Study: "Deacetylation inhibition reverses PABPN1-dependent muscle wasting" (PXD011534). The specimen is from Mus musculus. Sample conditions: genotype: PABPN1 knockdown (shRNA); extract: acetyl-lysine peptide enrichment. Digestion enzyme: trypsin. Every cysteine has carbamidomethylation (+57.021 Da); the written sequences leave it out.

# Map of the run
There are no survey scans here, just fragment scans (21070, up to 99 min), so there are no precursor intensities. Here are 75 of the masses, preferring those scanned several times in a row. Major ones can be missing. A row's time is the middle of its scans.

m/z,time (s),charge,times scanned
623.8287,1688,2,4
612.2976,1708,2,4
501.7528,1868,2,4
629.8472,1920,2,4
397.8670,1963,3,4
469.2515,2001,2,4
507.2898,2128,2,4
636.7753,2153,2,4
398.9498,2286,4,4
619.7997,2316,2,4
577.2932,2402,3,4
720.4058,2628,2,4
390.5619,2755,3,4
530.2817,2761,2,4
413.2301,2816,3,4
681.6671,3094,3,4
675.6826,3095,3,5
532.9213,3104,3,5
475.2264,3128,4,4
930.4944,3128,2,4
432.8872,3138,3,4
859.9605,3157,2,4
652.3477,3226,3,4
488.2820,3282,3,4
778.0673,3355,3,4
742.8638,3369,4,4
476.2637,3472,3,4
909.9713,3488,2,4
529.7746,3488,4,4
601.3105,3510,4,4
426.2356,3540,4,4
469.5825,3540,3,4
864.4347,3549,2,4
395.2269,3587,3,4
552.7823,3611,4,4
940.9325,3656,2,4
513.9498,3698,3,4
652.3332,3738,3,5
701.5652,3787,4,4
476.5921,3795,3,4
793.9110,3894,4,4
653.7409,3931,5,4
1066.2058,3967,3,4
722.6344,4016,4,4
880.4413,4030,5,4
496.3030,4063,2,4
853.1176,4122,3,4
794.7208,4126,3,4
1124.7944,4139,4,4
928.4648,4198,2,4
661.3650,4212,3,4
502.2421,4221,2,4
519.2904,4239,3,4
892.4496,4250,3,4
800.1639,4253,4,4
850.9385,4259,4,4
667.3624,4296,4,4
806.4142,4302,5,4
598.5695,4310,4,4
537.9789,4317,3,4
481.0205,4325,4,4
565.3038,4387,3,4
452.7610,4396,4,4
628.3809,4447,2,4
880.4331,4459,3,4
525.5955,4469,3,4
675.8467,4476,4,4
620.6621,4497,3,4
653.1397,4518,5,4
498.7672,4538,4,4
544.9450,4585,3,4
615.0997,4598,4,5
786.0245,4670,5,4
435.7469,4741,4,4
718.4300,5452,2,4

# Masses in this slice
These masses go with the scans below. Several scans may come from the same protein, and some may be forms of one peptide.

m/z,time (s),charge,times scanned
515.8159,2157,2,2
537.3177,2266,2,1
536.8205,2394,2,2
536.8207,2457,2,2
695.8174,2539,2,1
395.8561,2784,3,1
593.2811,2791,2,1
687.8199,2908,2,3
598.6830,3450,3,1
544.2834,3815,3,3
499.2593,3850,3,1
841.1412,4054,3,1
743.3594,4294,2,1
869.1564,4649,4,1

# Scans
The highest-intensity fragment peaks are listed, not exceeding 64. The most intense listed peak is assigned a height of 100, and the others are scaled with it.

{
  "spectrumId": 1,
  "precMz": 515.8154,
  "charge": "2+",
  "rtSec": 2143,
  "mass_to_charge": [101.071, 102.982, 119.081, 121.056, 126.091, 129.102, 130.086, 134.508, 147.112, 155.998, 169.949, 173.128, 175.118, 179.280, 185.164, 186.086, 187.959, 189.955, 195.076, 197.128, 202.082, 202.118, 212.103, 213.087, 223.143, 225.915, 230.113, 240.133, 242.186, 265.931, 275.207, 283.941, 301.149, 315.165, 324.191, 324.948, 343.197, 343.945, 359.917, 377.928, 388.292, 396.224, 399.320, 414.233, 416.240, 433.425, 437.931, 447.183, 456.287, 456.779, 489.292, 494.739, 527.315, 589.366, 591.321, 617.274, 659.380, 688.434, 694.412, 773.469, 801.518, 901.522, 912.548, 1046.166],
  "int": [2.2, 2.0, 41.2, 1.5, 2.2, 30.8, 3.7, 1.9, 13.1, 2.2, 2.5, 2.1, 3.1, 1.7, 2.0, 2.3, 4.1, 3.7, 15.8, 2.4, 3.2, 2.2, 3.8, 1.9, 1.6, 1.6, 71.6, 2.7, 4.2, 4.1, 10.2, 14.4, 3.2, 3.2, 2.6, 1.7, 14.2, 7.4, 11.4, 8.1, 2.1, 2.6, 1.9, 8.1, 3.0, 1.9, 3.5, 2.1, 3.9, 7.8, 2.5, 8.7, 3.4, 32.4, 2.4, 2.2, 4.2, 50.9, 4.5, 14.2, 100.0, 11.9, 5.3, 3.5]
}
Identified fragments: imm(Q) at 101.071; y1-H2O at 129.102; y1-NH3 at 130.086; y1 at 147.112; int. SN at 202.082; a2 at 202.118; b2-H2O at 212.103; b2-NH3 at 213.087; b2 at 230.113; int. LK at 242.186; y2 at 275.207; int. VSN at 301.149; int. SNL at 315.165; b3 at 343.197; y3 at 388.292; int. LVSN at 414.233; y8-H2O²⁺ at 456.287; y8-NH3²⁺ at 456.779; y5 at 589.366; y6 at 688.434; y7 at 801.518; y8-NH3 at 912.548
Peptide matches:
1) TQLVSNLKK - almost certain
Source protein: Aspartate aminotransferase, mitochondrial (Got2, P05202)

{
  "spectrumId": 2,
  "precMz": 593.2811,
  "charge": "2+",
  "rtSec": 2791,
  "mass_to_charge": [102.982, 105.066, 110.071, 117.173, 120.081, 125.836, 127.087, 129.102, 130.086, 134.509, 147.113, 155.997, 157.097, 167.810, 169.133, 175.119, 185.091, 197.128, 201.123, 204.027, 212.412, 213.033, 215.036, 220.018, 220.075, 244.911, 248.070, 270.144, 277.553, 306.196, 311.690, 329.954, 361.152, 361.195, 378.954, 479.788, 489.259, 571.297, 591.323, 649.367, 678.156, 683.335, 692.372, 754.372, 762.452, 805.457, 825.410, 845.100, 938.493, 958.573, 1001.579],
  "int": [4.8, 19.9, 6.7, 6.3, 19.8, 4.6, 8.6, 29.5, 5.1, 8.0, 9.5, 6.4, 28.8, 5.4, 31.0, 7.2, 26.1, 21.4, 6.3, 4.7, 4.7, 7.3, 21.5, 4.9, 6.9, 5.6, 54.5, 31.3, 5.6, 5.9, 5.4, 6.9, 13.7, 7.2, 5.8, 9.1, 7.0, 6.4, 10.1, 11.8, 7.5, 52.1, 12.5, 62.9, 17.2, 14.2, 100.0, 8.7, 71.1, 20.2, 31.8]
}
Identified fragments: imm(H) at 110.071; y1 at 175.119; a2 at 220.075; b2 at 248.070; b3 at 361.152; y2 at 361.195; y3 at 489.259; y5 at 683.335; y6 at 754.372; y7 at 825.410; y8 at 938.493
Peptide matches:
1) SCLAAGHQWR - almost certain
Source protein: Fat storage-inducing transmembrane protein 1 (Fitm1, Q91V79)

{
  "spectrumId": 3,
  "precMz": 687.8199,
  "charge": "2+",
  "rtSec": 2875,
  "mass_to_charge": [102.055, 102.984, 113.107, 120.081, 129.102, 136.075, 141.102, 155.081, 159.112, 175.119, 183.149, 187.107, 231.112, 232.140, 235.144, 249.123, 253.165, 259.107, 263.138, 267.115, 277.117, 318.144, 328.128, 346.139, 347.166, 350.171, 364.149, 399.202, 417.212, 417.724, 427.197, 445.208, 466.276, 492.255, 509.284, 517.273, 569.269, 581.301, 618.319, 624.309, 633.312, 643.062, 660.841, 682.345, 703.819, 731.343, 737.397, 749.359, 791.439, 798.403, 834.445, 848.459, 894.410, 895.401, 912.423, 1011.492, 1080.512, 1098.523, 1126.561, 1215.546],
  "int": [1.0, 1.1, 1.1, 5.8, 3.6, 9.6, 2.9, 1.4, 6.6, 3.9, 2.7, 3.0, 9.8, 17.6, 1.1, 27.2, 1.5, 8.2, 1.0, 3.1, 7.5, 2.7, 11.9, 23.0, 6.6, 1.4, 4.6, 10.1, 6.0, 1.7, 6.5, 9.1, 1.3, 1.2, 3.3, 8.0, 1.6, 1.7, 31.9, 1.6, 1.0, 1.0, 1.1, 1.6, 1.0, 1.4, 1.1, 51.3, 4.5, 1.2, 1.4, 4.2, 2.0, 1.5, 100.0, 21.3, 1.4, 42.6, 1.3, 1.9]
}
Identified fragments: a1 at 102.055; imm(F) at 120.081; imm(Y) at 136.075; int. SV-CO at 159.112; y1 at 175.119; int. SV at 187.107; y2 at 232.140; int. VY-CO at 235.144; a2 at 249.123; b2-H2O at 259.107; int. VY at 263.138; b2 at 277.117; b3-H2O at 346.139; y3 at 347.166; int. SVY at 350.171; b3 at 364.149; b4-H2O at 445.208; y4 at 517.273; y5 at 618.319; y6-H2O at 731.343; y6 at 749.359; y7-H2O at 894.410; y7-NH3 at 895.401; y7 at 912.423; y8 at 1011.492; y9-H2O at 1080.512; y9 at 1098.523
Peptide matches:
1) EFSVYMTK[Acetyl]DGR - almost certain
Source protein: Aspartate aminotransferase, mitochondrial (Got2, P05202)

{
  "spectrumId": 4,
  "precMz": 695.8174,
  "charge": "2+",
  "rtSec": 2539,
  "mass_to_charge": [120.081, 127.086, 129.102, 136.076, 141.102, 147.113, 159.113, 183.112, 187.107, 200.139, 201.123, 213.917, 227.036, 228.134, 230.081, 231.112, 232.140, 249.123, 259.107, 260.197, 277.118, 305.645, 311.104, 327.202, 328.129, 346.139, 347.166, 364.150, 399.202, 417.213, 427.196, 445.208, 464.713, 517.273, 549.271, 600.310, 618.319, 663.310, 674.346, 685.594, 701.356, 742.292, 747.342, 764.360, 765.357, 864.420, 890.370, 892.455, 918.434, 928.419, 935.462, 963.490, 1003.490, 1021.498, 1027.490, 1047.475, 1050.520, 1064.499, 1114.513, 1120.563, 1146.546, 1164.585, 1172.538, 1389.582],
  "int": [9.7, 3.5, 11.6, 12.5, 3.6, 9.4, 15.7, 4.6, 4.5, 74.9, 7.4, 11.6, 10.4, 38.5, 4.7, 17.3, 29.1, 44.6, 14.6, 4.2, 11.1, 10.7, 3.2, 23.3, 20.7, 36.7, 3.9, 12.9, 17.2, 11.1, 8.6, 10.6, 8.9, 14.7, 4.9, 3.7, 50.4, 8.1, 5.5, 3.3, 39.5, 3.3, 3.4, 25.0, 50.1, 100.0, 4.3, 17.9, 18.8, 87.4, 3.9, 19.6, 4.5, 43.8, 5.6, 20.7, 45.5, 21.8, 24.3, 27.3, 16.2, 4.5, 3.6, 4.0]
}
Against scan 3, the neutral mass is about 16.00 Da heavier. The peaks in common include scan 3's b2, b3, y2, y3, y4 and y5. Moved by the same mass: scan 3's y6 to 765.357, y7 to 928.419, y8 to 1027.490, y9 to 1114.513.
Identified fragments: imm(F) at 120.081; imm(Y) at 136.076; y2 at 232.140; a2 at 249.123; b2-H2O at 259.107; b2 at 277.118; b3-H2O at 346.139; y3 at 347.166; b3 at 364.150; b4-H2O at 445.208; y7²⁺ at 464.713; y4 at 517.273; y5-H2O at 600.310; y5 at 618.319; y6-CH4SO at 701.356; y6-H2O at 747.342; y6 at 765.357; y7-CH4SO at 864.420; y7 at 928.419; y8-CH4SO at 963.490; y8 at 1027.490; y9-CH4SO at 1050.520; y9 at 1114.513
Peptide matches:
1) EFSVYM[Oxidation]TK[Acetyl]DGR - almost certain
Source protein: Aspartate aminotransferase, mitochondrial (Got2, P05202)

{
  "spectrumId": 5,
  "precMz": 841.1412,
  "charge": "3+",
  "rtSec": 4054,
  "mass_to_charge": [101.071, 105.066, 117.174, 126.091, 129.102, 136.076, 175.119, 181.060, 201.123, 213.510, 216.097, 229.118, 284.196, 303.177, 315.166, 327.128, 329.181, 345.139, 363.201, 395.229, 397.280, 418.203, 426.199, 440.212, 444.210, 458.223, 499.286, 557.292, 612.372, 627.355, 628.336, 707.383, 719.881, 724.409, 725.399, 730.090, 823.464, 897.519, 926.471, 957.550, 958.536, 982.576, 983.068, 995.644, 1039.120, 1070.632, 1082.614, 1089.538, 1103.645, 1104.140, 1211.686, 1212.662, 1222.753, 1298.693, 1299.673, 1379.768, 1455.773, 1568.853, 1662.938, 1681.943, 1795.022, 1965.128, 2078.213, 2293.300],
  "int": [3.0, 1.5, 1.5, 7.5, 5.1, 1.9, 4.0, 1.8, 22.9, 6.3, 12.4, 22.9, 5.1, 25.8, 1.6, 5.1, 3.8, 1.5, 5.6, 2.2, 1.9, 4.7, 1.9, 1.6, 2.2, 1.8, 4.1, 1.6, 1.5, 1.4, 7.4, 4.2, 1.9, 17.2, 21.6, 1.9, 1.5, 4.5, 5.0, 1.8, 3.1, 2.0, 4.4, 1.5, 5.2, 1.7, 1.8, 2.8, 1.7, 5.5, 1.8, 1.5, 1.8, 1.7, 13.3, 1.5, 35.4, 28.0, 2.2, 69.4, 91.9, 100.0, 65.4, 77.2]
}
Identified fragments: imm(Q) at 101.071; imm(Y) at 136.076; y1 at 175.119; a2 at 201.123; int. SQ at 216.097; b2 at 229.118; y3 at 303.177; int. ESQ-H2O at 327.128; int. SQL at 329.181; int. ESQ at 345.139; b4-H2O at 426.199; b4 at 444.210; int. ESQL at 458.223; b5 at 557.292; b10²⁺ at 612.372; y6 at 627.355; y7-NH3 at 707.383; y7 at 724.409; b7-H2O at 823.464; y16²⁺ at 897.519; y17²⁺ at 983.068; y19²⁺ at 1103.645; y21²⁺ at 1211.686; y12 at 1298.693; y15-H2O at 1662.938; y17 at 1965.128; y18 at 2078.213; y20 at 2293.300
Peptide matches:
1) VESQLK[Carbamyl]ILIRPLYSNPPLNGAR - highly likely
Source protein: Aspartate aminotransferase, mitochondrial (Got2, P05202)

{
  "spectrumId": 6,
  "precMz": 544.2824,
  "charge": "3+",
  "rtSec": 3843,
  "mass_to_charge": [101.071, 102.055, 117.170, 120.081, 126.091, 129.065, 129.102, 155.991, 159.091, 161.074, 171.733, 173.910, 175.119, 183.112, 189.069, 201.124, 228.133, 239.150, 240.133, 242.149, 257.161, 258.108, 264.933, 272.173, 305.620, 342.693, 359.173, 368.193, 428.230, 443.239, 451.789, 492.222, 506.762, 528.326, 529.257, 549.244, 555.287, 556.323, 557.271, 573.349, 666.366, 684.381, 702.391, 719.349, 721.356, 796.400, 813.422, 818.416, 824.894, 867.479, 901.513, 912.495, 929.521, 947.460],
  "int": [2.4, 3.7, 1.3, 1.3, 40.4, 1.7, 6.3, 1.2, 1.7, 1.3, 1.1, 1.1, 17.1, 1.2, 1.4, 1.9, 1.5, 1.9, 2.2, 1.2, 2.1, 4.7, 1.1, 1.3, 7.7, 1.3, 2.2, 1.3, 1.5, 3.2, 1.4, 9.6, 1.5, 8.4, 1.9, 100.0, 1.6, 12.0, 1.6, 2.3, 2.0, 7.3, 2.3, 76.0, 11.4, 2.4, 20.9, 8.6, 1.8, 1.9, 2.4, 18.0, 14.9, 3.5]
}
Identified fragments: imm(Q) at 101.071; imm(E) at 102.055; b2-H2O²⁺ at 120.081; imm(K(ac)-NH3) at 126.091; imm(W) at 159.091; int. GM-CO at 161.074; y1 at 175.119; int. GM at 189.069; int. K[Acetyl]G at 228.133; b2-H2O at 239.150; b2-NH3 at 240.133; int. LQ at 242.149; b2 at 257.161; int. QE at 258.108; b5²⁺ at 342.693; int. K[Acetyl]GM at 359.173; int. QWL at 428.230; b3 at 443.239; y4 at 492.222; a4 at 528.326; y9-H2O²⁺ at 529.257; y5 at 549.244; b4 at 556.323; int. WLQE at 557.271; b5-H2O at 666.366; b5 at 684.381; y6 at 719.349; b6-NH3 at 796.400; b6 at 813.422; y7 at 818.416; b7 at 912.495; y8 at 947.460
Peptide matches:
1) KQWLQEVK[Acetyl]GMADR - almost certain
Source protein: Aspartate aminotransferase, mitochondrial (Got2, P05202)

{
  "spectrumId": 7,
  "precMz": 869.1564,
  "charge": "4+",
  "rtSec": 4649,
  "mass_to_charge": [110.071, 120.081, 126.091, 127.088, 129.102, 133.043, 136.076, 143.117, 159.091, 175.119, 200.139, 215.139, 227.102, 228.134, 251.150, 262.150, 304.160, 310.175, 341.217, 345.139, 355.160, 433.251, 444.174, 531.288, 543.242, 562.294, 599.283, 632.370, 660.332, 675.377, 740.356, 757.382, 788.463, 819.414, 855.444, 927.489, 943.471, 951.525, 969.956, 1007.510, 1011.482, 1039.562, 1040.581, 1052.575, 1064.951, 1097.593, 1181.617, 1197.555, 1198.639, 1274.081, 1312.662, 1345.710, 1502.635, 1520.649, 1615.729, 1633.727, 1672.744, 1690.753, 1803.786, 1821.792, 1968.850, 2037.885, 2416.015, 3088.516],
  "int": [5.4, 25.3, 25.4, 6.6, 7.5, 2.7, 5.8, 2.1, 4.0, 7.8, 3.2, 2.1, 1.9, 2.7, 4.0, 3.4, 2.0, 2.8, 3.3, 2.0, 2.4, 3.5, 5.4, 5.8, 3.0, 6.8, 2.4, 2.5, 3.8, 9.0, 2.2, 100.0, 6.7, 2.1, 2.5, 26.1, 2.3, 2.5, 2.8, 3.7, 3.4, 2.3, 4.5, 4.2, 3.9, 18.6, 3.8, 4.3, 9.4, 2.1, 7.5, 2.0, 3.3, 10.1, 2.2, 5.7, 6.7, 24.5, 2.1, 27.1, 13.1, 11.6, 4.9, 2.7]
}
Identified fragments: imm(H) at 110.071; imm(F) at 120.081; imm(K(ac)-NH3) at 126.091; imm(C(cam)) at 133.043; imm(K(ac)) at 143.117; imm(W) at 159.091; y1 at 175.119; int. QV-CO at 200.139; int. IT at 215.139; int. PE at 227.102; int. QV at 228.134; int. HI at 251.150; y2 at 304.160; int. GLK[Acetyl] at 341.217; int. TDQ at 345.139; int. PEQ at 355.160; y4 at 531.288; y5 at 660.332; y6-NH3 at 740.356; y6 at 757.382; y7 at 927.489; y8 at 1040.581; b18²⁺ at 1064.951; y9 at 1097.593; y10-NH3 at 1181.617; y10 at 1198.639; y11 at 1345.710; b13-H2O at 1502.635; b13 at 1520.649; b14-H2O at 1615.729; b14 at 1633.727; b15-H2O at 1672.744; b15 at 1690.753; b16-H2O at 1803.786; b16 at 1821.792; b17 at 1968.850; b21-H2O at 2416.015
Peptide matches:
1) EGSSHNWQHITDQIGMFCFTGLK[Acetyl]PEQVER - almost certain
Source protein: Aspartate aminotransferase, mitochondrial (Got2, P05202)

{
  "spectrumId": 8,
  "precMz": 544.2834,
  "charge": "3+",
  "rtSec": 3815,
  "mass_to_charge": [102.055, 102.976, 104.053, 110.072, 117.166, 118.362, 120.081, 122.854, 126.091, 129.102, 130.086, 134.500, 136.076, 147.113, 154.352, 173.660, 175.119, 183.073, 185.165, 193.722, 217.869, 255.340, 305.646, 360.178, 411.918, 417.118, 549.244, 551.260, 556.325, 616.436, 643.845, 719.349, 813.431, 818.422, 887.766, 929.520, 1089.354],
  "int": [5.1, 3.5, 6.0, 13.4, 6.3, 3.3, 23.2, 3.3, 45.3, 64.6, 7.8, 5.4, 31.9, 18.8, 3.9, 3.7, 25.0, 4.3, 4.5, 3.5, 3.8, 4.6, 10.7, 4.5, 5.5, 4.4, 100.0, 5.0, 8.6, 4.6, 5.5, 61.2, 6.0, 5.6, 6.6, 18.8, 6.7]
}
The same precursor as scan 6 and at about the same time. Shared peaks include scan 6's b4, b6, y1, y5, y6 and y7.
Identified fragments: imm(E) at 102.055; imm(M) at 104.053; b2-H2O²⁺ at 120.081; imm(K(ac)-NH3) at 126.091; y1 at 175.119; y6²⁺ at 360.178; y5 at 549.244; b4 at 556.325; y6 at 719.349; b6 at 813.431; y7 at 818.422
Peptide matches:
1) KQWLQEVK[Acetyl]GMADR - highly likely
Source protein: Aspartate aminotransferase, mitochondrial (Got2, P05202)

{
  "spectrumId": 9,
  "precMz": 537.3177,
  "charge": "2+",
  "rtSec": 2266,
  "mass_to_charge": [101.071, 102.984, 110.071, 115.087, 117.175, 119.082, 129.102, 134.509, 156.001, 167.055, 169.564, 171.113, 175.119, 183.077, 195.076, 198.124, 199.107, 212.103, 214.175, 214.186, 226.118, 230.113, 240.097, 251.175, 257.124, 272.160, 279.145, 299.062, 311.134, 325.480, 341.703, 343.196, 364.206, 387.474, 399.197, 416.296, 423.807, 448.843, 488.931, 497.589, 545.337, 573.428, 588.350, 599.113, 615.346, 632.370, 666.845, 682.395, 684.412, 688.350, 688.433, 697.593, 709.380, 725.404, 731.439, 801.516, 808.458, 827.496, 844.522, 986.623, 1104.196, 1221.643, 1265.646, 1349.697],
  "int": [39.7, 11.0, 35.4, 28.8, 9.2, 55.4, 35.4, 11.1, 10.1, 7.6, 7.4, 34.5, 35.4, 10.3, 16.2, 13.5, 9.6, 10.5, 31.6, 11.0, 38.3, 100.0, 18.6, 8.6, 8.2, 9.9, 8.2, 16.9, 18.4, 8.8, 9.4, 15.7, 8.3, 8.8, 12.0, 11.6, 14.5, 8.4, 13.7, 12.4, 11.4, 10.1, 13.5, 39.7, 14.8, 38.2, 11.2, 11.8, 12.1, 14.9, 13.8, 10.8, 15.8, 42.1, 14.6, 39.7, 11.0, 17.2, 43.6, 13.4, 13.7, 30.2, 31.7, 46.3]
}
Compared with scan 1, this peptide measures about 43.00 Da heavier. The peaks in common include that scan's b2 and b3. Shifted by that mass: scan 1's y5 to 632.370, y6 to 731.439, y7 to 844.522.
Identified fragments: imm(Q) at 101.071; y1-H2O at 129.102; b2-H2O at 212.103; b2 at 230.113; b3 at 343.196; y4 at 545.337; y5-NH3 at 615.346; y5 at 632.370; y6 at 731.439; y7-NH3 at 827.496; y7 at 844.522
Peptide matches:
1) TQLVSNLK[Carbamyl]K - highly likely
Source protein: Aspartate aminotransferase, mitochondrial (Got2, P05202)

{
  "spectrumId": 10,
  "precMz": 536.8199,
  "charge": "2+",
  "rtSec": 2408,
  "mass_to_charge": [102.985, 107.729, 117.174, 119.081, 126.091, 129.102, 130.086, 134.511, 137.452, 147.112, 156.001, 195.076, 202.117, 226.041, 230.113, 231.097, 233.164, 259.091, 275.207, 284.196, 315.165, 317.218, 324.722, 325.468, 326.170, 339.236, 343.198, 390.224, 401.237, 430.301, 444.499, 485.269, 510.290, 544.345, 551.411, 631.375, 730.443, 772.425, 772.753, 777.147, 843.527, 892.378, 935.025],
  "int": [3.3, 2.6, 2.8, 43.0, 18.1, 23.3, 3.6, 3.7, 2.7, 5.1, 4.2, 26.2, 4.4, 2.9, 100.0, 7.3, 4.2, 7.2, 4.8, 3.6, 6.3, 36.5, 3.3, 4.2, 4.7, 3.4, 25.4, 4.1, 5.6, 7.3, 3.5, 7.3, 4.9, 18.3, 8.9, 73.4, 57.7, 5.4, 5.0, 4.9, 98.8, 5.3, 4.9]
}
Compared with scan 1, this peptide measures about 42.01 Da heavier. Shared peaks include scan 1's b2, b3 and y1. Shifted by that mass: scan 1's y2 to 317.218, y3 to 430.301, y5 to 631.375, y6 to 730.443, y7 to 843.527.
Identified fragments: imm(K(ac)-NH3) at 126.091; y1-H2O at 129.102; y1-NH3 at 130.086; y1 at 147.112; a2 at 202.117; b2 at 230.113; int. LK[Acetyl] at 284.196; int. SNL at 315.165; y2 at 317.218; b3-NH3 at 326.170; b3 at 343.198; y3 at 430.301; int. SNLK[Acetyl] at 485.269; y4 at 544.345; y5 at 631.375; y6 at 730.443; y7 at 843.527
Peptide matches:
1) TQLVSNLK[Acetyl]K - almost certain
Source protein: Aspartate aminotransferase, mitochondrial (Got2, P05202)

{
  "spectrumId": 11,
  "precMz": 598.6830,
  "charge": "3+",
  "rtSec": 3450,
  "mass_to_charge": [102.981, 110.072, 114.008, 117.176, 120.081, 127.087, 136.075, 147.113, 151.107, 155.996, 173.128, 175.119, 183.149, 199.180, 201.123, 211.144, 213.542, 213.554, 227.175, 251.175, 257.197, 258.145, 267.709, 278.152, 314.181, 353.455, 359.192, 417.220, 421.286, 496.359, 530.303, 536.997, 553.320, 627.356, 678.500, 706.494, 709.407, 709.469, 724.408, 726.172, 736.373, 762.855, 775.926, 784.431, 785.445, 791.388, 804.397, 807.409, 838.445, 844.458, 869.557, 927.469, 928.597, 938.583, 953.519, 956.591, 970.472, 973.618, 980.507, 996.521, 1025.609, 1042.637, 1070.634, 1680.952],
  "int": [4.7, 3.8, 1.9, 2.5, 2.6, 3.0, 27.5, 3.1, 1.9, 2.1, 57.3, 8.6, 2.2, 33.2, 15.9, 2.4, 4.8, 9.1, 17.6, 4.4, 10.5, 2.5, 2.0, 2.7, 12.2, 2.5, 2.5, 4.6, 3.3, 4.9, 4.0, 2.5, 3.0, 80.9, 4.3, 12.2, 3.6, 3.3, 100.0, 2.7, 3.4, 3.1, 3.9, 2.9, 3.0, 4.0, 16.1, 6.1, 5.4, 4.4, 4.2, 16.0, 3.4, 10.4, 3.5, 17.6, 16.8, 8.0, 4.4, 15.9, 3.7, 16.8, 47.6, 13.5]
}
Relative to scan 5, this peptide measures about 727.37 Da lighter. Shared peaks include that scan's y1, y6 and y7.
Identified fragments: imm(Y) at 136.075; y1 at 175.119; int. PL-CO at 183.149; a2 at 199.180; int. PL at 211.144; b2 at 227.175; y6²⁺ at 314.181; y4 at 417.220; b4 at 496.359; y5 at 530.303; y6 at 627.356; a6 at 678.500; b6 at 706.494; y7 at 724.408; y14-NH3²⁺ at 775.926; y14²⁺ at 784.431; y8 at 838.445; b7 at 869.557; a8 at 928.597; b8-H2O at 938.583; b8 at 956.591; a9 at 1042.637; b9 at 1070.634; y15 at 1680.952
Peptide matches:
1) ILIRPLYSNPPLNGAR - almost certain
Source protein: Aspartate aminotransferase, mitochondrial (Got2, P05202)

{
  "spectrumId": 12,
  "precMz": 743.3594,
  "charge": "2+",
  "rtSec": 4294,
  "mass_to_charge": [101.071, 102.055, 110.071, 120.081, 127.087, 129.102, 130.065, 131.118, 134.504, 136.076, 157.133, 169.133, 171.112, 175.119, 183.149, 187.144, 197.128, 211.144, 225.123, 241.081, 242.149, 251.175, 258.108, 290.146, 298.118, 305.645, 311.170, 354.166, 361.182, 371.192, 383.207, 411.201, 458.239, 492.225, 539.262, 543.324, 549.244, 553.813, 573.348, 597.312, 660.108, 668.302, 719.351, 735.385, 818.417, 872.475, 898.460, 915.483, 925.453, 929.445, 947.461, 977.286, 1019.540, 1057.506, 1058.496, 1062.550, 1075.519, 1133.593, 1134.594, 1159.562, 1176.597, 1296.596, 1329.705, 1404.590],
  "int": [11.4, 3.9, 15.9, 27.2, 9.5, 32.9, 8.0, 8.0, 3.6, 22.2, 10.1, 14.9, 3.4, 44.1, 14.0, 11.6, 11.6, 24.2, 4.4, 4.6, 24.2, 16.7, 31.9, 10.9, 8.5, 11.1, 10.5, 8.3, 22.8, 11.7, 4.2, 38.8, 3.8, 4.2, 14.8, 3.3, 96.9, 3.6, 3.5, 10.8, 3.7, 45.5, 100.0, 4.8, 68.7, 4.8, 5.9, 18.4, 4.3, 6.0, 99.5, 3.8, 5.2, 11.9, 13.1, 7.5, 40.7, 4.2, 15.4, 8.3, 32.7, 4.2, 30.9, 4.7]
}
Compared with scan 6, the neutral mass is about 145.12 Da lighter. Recurring here: that scan's y1, y4, y5, y6, y7 and y8. Shifted by that mass: that scan's b3 to 298.118 (b2 here), b4 to 411.201 (b3 here), b5 to 539.262 (b4 here), b6 to 668.302 (b5 here).
Identified fragments: imm(Q) at 101.071; imm(E) at 102.055; y1 at 175.119; int. LQ at 242.149; int. QE at 258.108; y2 at 290.146; b2 at 298.118; y3 at 361.182; int. LQE at 371.192; a3 at 383.207; b3 at 411.201; y4 at 492.225; b4 at 539.262; y5 at 549.244; b5 at 668.302; y6 at 719.351; y7 at 818.417; y8-H2O at 929.445; y8 at 947.461; y9-H2O at 1057.506; y9-NH3 at 1058.496; y9 at 1075.519
Peptide matches:
1) [Gln->pyro-Glu]-QWLQEVK[Acetyl]GMADR - almost certain
Source protein: Aspartate aminotransferase, mitochondrial (Got2, P05202)

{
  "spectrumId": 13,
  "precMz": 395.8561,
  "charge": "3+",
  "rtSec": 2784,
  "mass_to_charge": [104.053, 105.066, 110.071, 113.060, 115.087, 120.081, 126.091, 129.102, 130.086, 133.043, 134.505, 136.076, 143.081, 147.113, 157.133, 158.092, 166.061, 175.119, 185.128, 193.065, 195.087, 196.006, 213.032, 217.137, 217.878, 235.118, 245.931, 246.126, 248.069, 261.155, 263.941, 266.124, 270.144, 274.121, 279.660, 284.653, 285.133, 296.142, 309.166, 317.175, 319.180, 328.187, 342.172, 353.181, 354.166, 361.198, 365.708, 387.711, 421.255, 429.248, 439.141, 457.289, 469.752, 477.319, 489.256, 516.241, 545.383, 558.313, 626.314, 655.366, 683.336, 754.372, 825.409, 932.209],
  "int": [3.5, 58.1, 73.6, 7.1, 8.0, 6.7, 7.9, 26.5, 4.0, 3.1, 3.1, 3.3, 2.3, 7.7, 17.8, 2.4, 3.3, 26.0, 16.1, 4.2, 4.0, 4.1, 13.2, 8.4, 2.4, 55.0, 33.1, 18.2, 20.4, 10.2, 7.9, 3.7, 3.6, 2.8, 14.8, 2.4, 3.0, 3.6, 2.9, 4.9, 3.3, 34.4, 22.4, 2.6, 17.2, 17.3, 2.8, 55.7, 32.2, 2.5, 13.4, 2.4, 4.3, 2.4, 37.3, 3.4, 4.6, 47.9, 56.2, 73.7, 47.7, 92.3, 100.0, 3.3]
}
The same neutral mass as scan 2, at another charge and at about the same time. Recurring here: scan 2's b2, y1, y2, y3, y5, y6 and y7.
Identified fragments: imm(H) at 110.071; int. AA-CO at 115.087; imm(C(cam)) at 133.043; int. AA at 143.081; int. LA-CO at 157.133; y1-NH3 at 158.092; y1 at 175.119; int. LA at 185.128; int. GH at 195.087; int. CL-CO at 246.126; b2 at 248.069; int. HQ at 266.124; int. CL at 274.121; y5²⁺ at 342.172; y2 at 361.198; y8²⁺ at 469.752; y3 at 489.256; y4 at 626.314; y5 at 683.336; y6 at 754.372; y7 at 825.409
Peptide matches:
1) SCLAAGHQWR - almost certain
Source protein: Fat storage-inducing transmembrane protein 1 (Fitm1, Q91V79)

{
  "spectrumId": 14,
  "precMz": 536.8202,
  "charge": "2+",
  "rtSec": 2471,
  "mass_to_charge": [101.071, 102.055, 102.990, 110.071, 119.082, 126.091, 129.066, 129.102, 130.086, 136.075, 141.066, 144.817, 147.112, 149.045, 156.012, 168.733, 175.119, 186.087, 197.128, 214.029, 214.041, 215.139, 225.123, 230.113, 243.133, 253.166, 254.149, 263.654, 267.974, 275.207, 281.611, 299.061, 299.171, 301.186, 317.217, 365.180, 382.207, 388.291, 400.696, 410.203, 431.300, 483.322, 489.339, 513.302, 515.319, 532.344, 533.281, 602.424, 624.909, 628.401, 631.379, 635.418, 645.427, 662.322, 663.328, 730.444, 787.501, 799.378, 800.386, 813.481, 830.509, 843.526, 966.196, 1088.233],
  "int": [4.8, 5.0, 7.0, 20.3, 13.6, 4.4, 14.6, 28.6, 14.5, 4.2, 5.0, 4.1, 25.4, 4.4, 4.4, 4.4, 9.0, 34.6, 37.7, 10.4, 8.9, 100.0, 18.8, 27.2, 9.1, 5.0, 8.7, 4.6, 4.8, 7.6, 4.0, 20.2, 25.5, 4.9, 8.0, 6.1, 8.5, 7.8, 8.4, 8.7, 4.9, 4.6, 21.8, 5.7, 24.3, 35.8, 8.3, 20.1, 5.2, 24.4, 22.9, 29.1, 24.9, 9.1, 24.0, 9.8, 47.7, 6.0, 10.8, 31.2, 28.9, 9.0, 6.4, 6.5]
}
Same precursor as scan 10. Recurring here: scan 10's b2, y1, y2, y5, y6 and y7.
Identified fragments: imm(Q) at 101.071; imm(K(ac)-NH3) at 126.091; y1-H2O at 129.102; y1-NH3 at 130.086; y1 at 147.112; b2 at 230.113; y2 at 317.217; y5 at 631.379; y6 at 730.444; y7 at 843.526
Peptide matches:
1) TQLVSNLK[Acetyl]K - highly likely
Source protein: Aspartate aminotransferase, mitochondrial (Got2, P05202)

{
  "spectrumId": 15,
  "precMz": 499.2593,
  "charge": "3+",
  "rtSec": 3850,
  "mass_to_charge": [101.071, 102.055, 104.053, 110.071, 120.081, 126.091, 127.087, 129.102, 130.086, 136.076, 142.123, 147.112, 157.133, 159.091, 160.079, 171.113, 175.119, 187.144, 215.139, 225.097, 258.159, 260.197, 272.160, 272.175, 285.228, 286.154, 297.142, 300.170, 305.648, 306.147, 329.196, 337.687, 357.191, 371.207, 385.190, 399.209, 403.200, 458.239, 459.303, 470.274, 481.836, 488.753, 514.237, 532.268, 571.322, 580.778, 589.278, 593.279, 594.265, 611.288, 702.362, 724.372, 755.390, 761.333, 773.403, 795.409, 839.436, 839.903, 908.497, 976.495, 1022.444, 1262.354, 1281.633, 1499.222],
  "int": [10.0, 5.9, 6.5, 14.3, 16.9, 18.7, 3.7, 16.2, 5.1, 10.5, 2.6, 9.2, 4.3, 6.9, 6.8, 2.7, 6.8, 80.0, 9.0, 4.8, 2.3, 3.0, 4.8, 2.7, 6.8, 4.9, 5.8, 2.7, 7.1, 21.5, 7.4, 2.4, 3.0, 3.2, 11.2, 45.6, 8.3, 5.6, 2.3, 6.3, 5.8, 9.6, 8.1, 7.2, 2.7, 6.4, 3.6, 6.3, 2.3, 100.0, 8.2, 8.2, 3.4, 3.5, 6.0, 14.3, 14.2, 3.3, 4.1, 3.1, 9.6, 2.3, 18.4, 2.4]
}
Identified fragments: imm(H) at 110.071; imm(F) at 120.081; y1-H2O at 129.102; y1-NH3 at 130.086; y1 at 147.112; a2 at 187.144; b2 at 215.139; y2 at 260.197; y8²⁺ at 488.753; y9²⁺ at 532.268; y7 at 839.436; y8 at 976.495; y11 at 1281.633
Peptide matches:
1) TIFASHGNFFNIK - highly likely
Source protein: Fat storage-inducing transmembrane protein 1 (Fitm1, Q91V79)

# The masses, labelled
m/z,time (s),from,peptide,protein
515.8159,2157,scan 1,TQLVSNLKK,Got2
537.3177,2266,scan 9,TQLVSNLK[Carbamyl]K,Got2
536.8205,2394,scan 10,TQLVSNLK[Acetyl]K,Got2
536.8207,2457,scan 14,TQLVSNLK[Acetyl]K,Got2
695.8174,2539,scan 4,EFSVYM[Oxidation]TK[Acetyl]DGR,Got2
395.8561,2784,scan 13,SCLAAGHQWR,Fitm1
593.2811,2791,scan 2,SCLAAGHQWR,Fitm1
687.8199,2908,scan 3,EFSVYMTK[Acetyl]DGR,Got2
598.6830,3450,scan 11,ILIRPLYSNPPLNGAR,Got2
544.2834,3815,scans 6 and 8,KQWLQEVK[Acetyl]GMADR,Got2
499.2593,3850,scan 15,TIFASHGNFFNIK,Fitm1
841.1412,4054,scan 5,VESQLK[Carbamyl]ILIRPLYSNPPLNGAR,Got2
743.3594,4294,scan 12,[Gln->pyro-Glu]-QWLQEVK[Acetyl]GMADR,Got2
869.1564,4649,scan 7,EGSSHNWQHITDQIGMFCFTGLK[Acetyl]PEQVER,Got2

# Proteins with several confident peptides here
- Scans 1, 3, 4, 5, 6, 7, 8, 9, 10, 11, 12 and 14: 7 peptides of Aspartate aminotransferase, mitochondrial (Got2, P05202). These scans cover residues 304-325, 338-350, 356-393 and 397-407 of its 430 residues.
- Scans 2, 13 and 15: 2 peptides of Fat storage-inducing transmembrane protein 1 (Fitm1, Q91V79). These scans cover residues 78-90 and 170-179 of its 292 residues.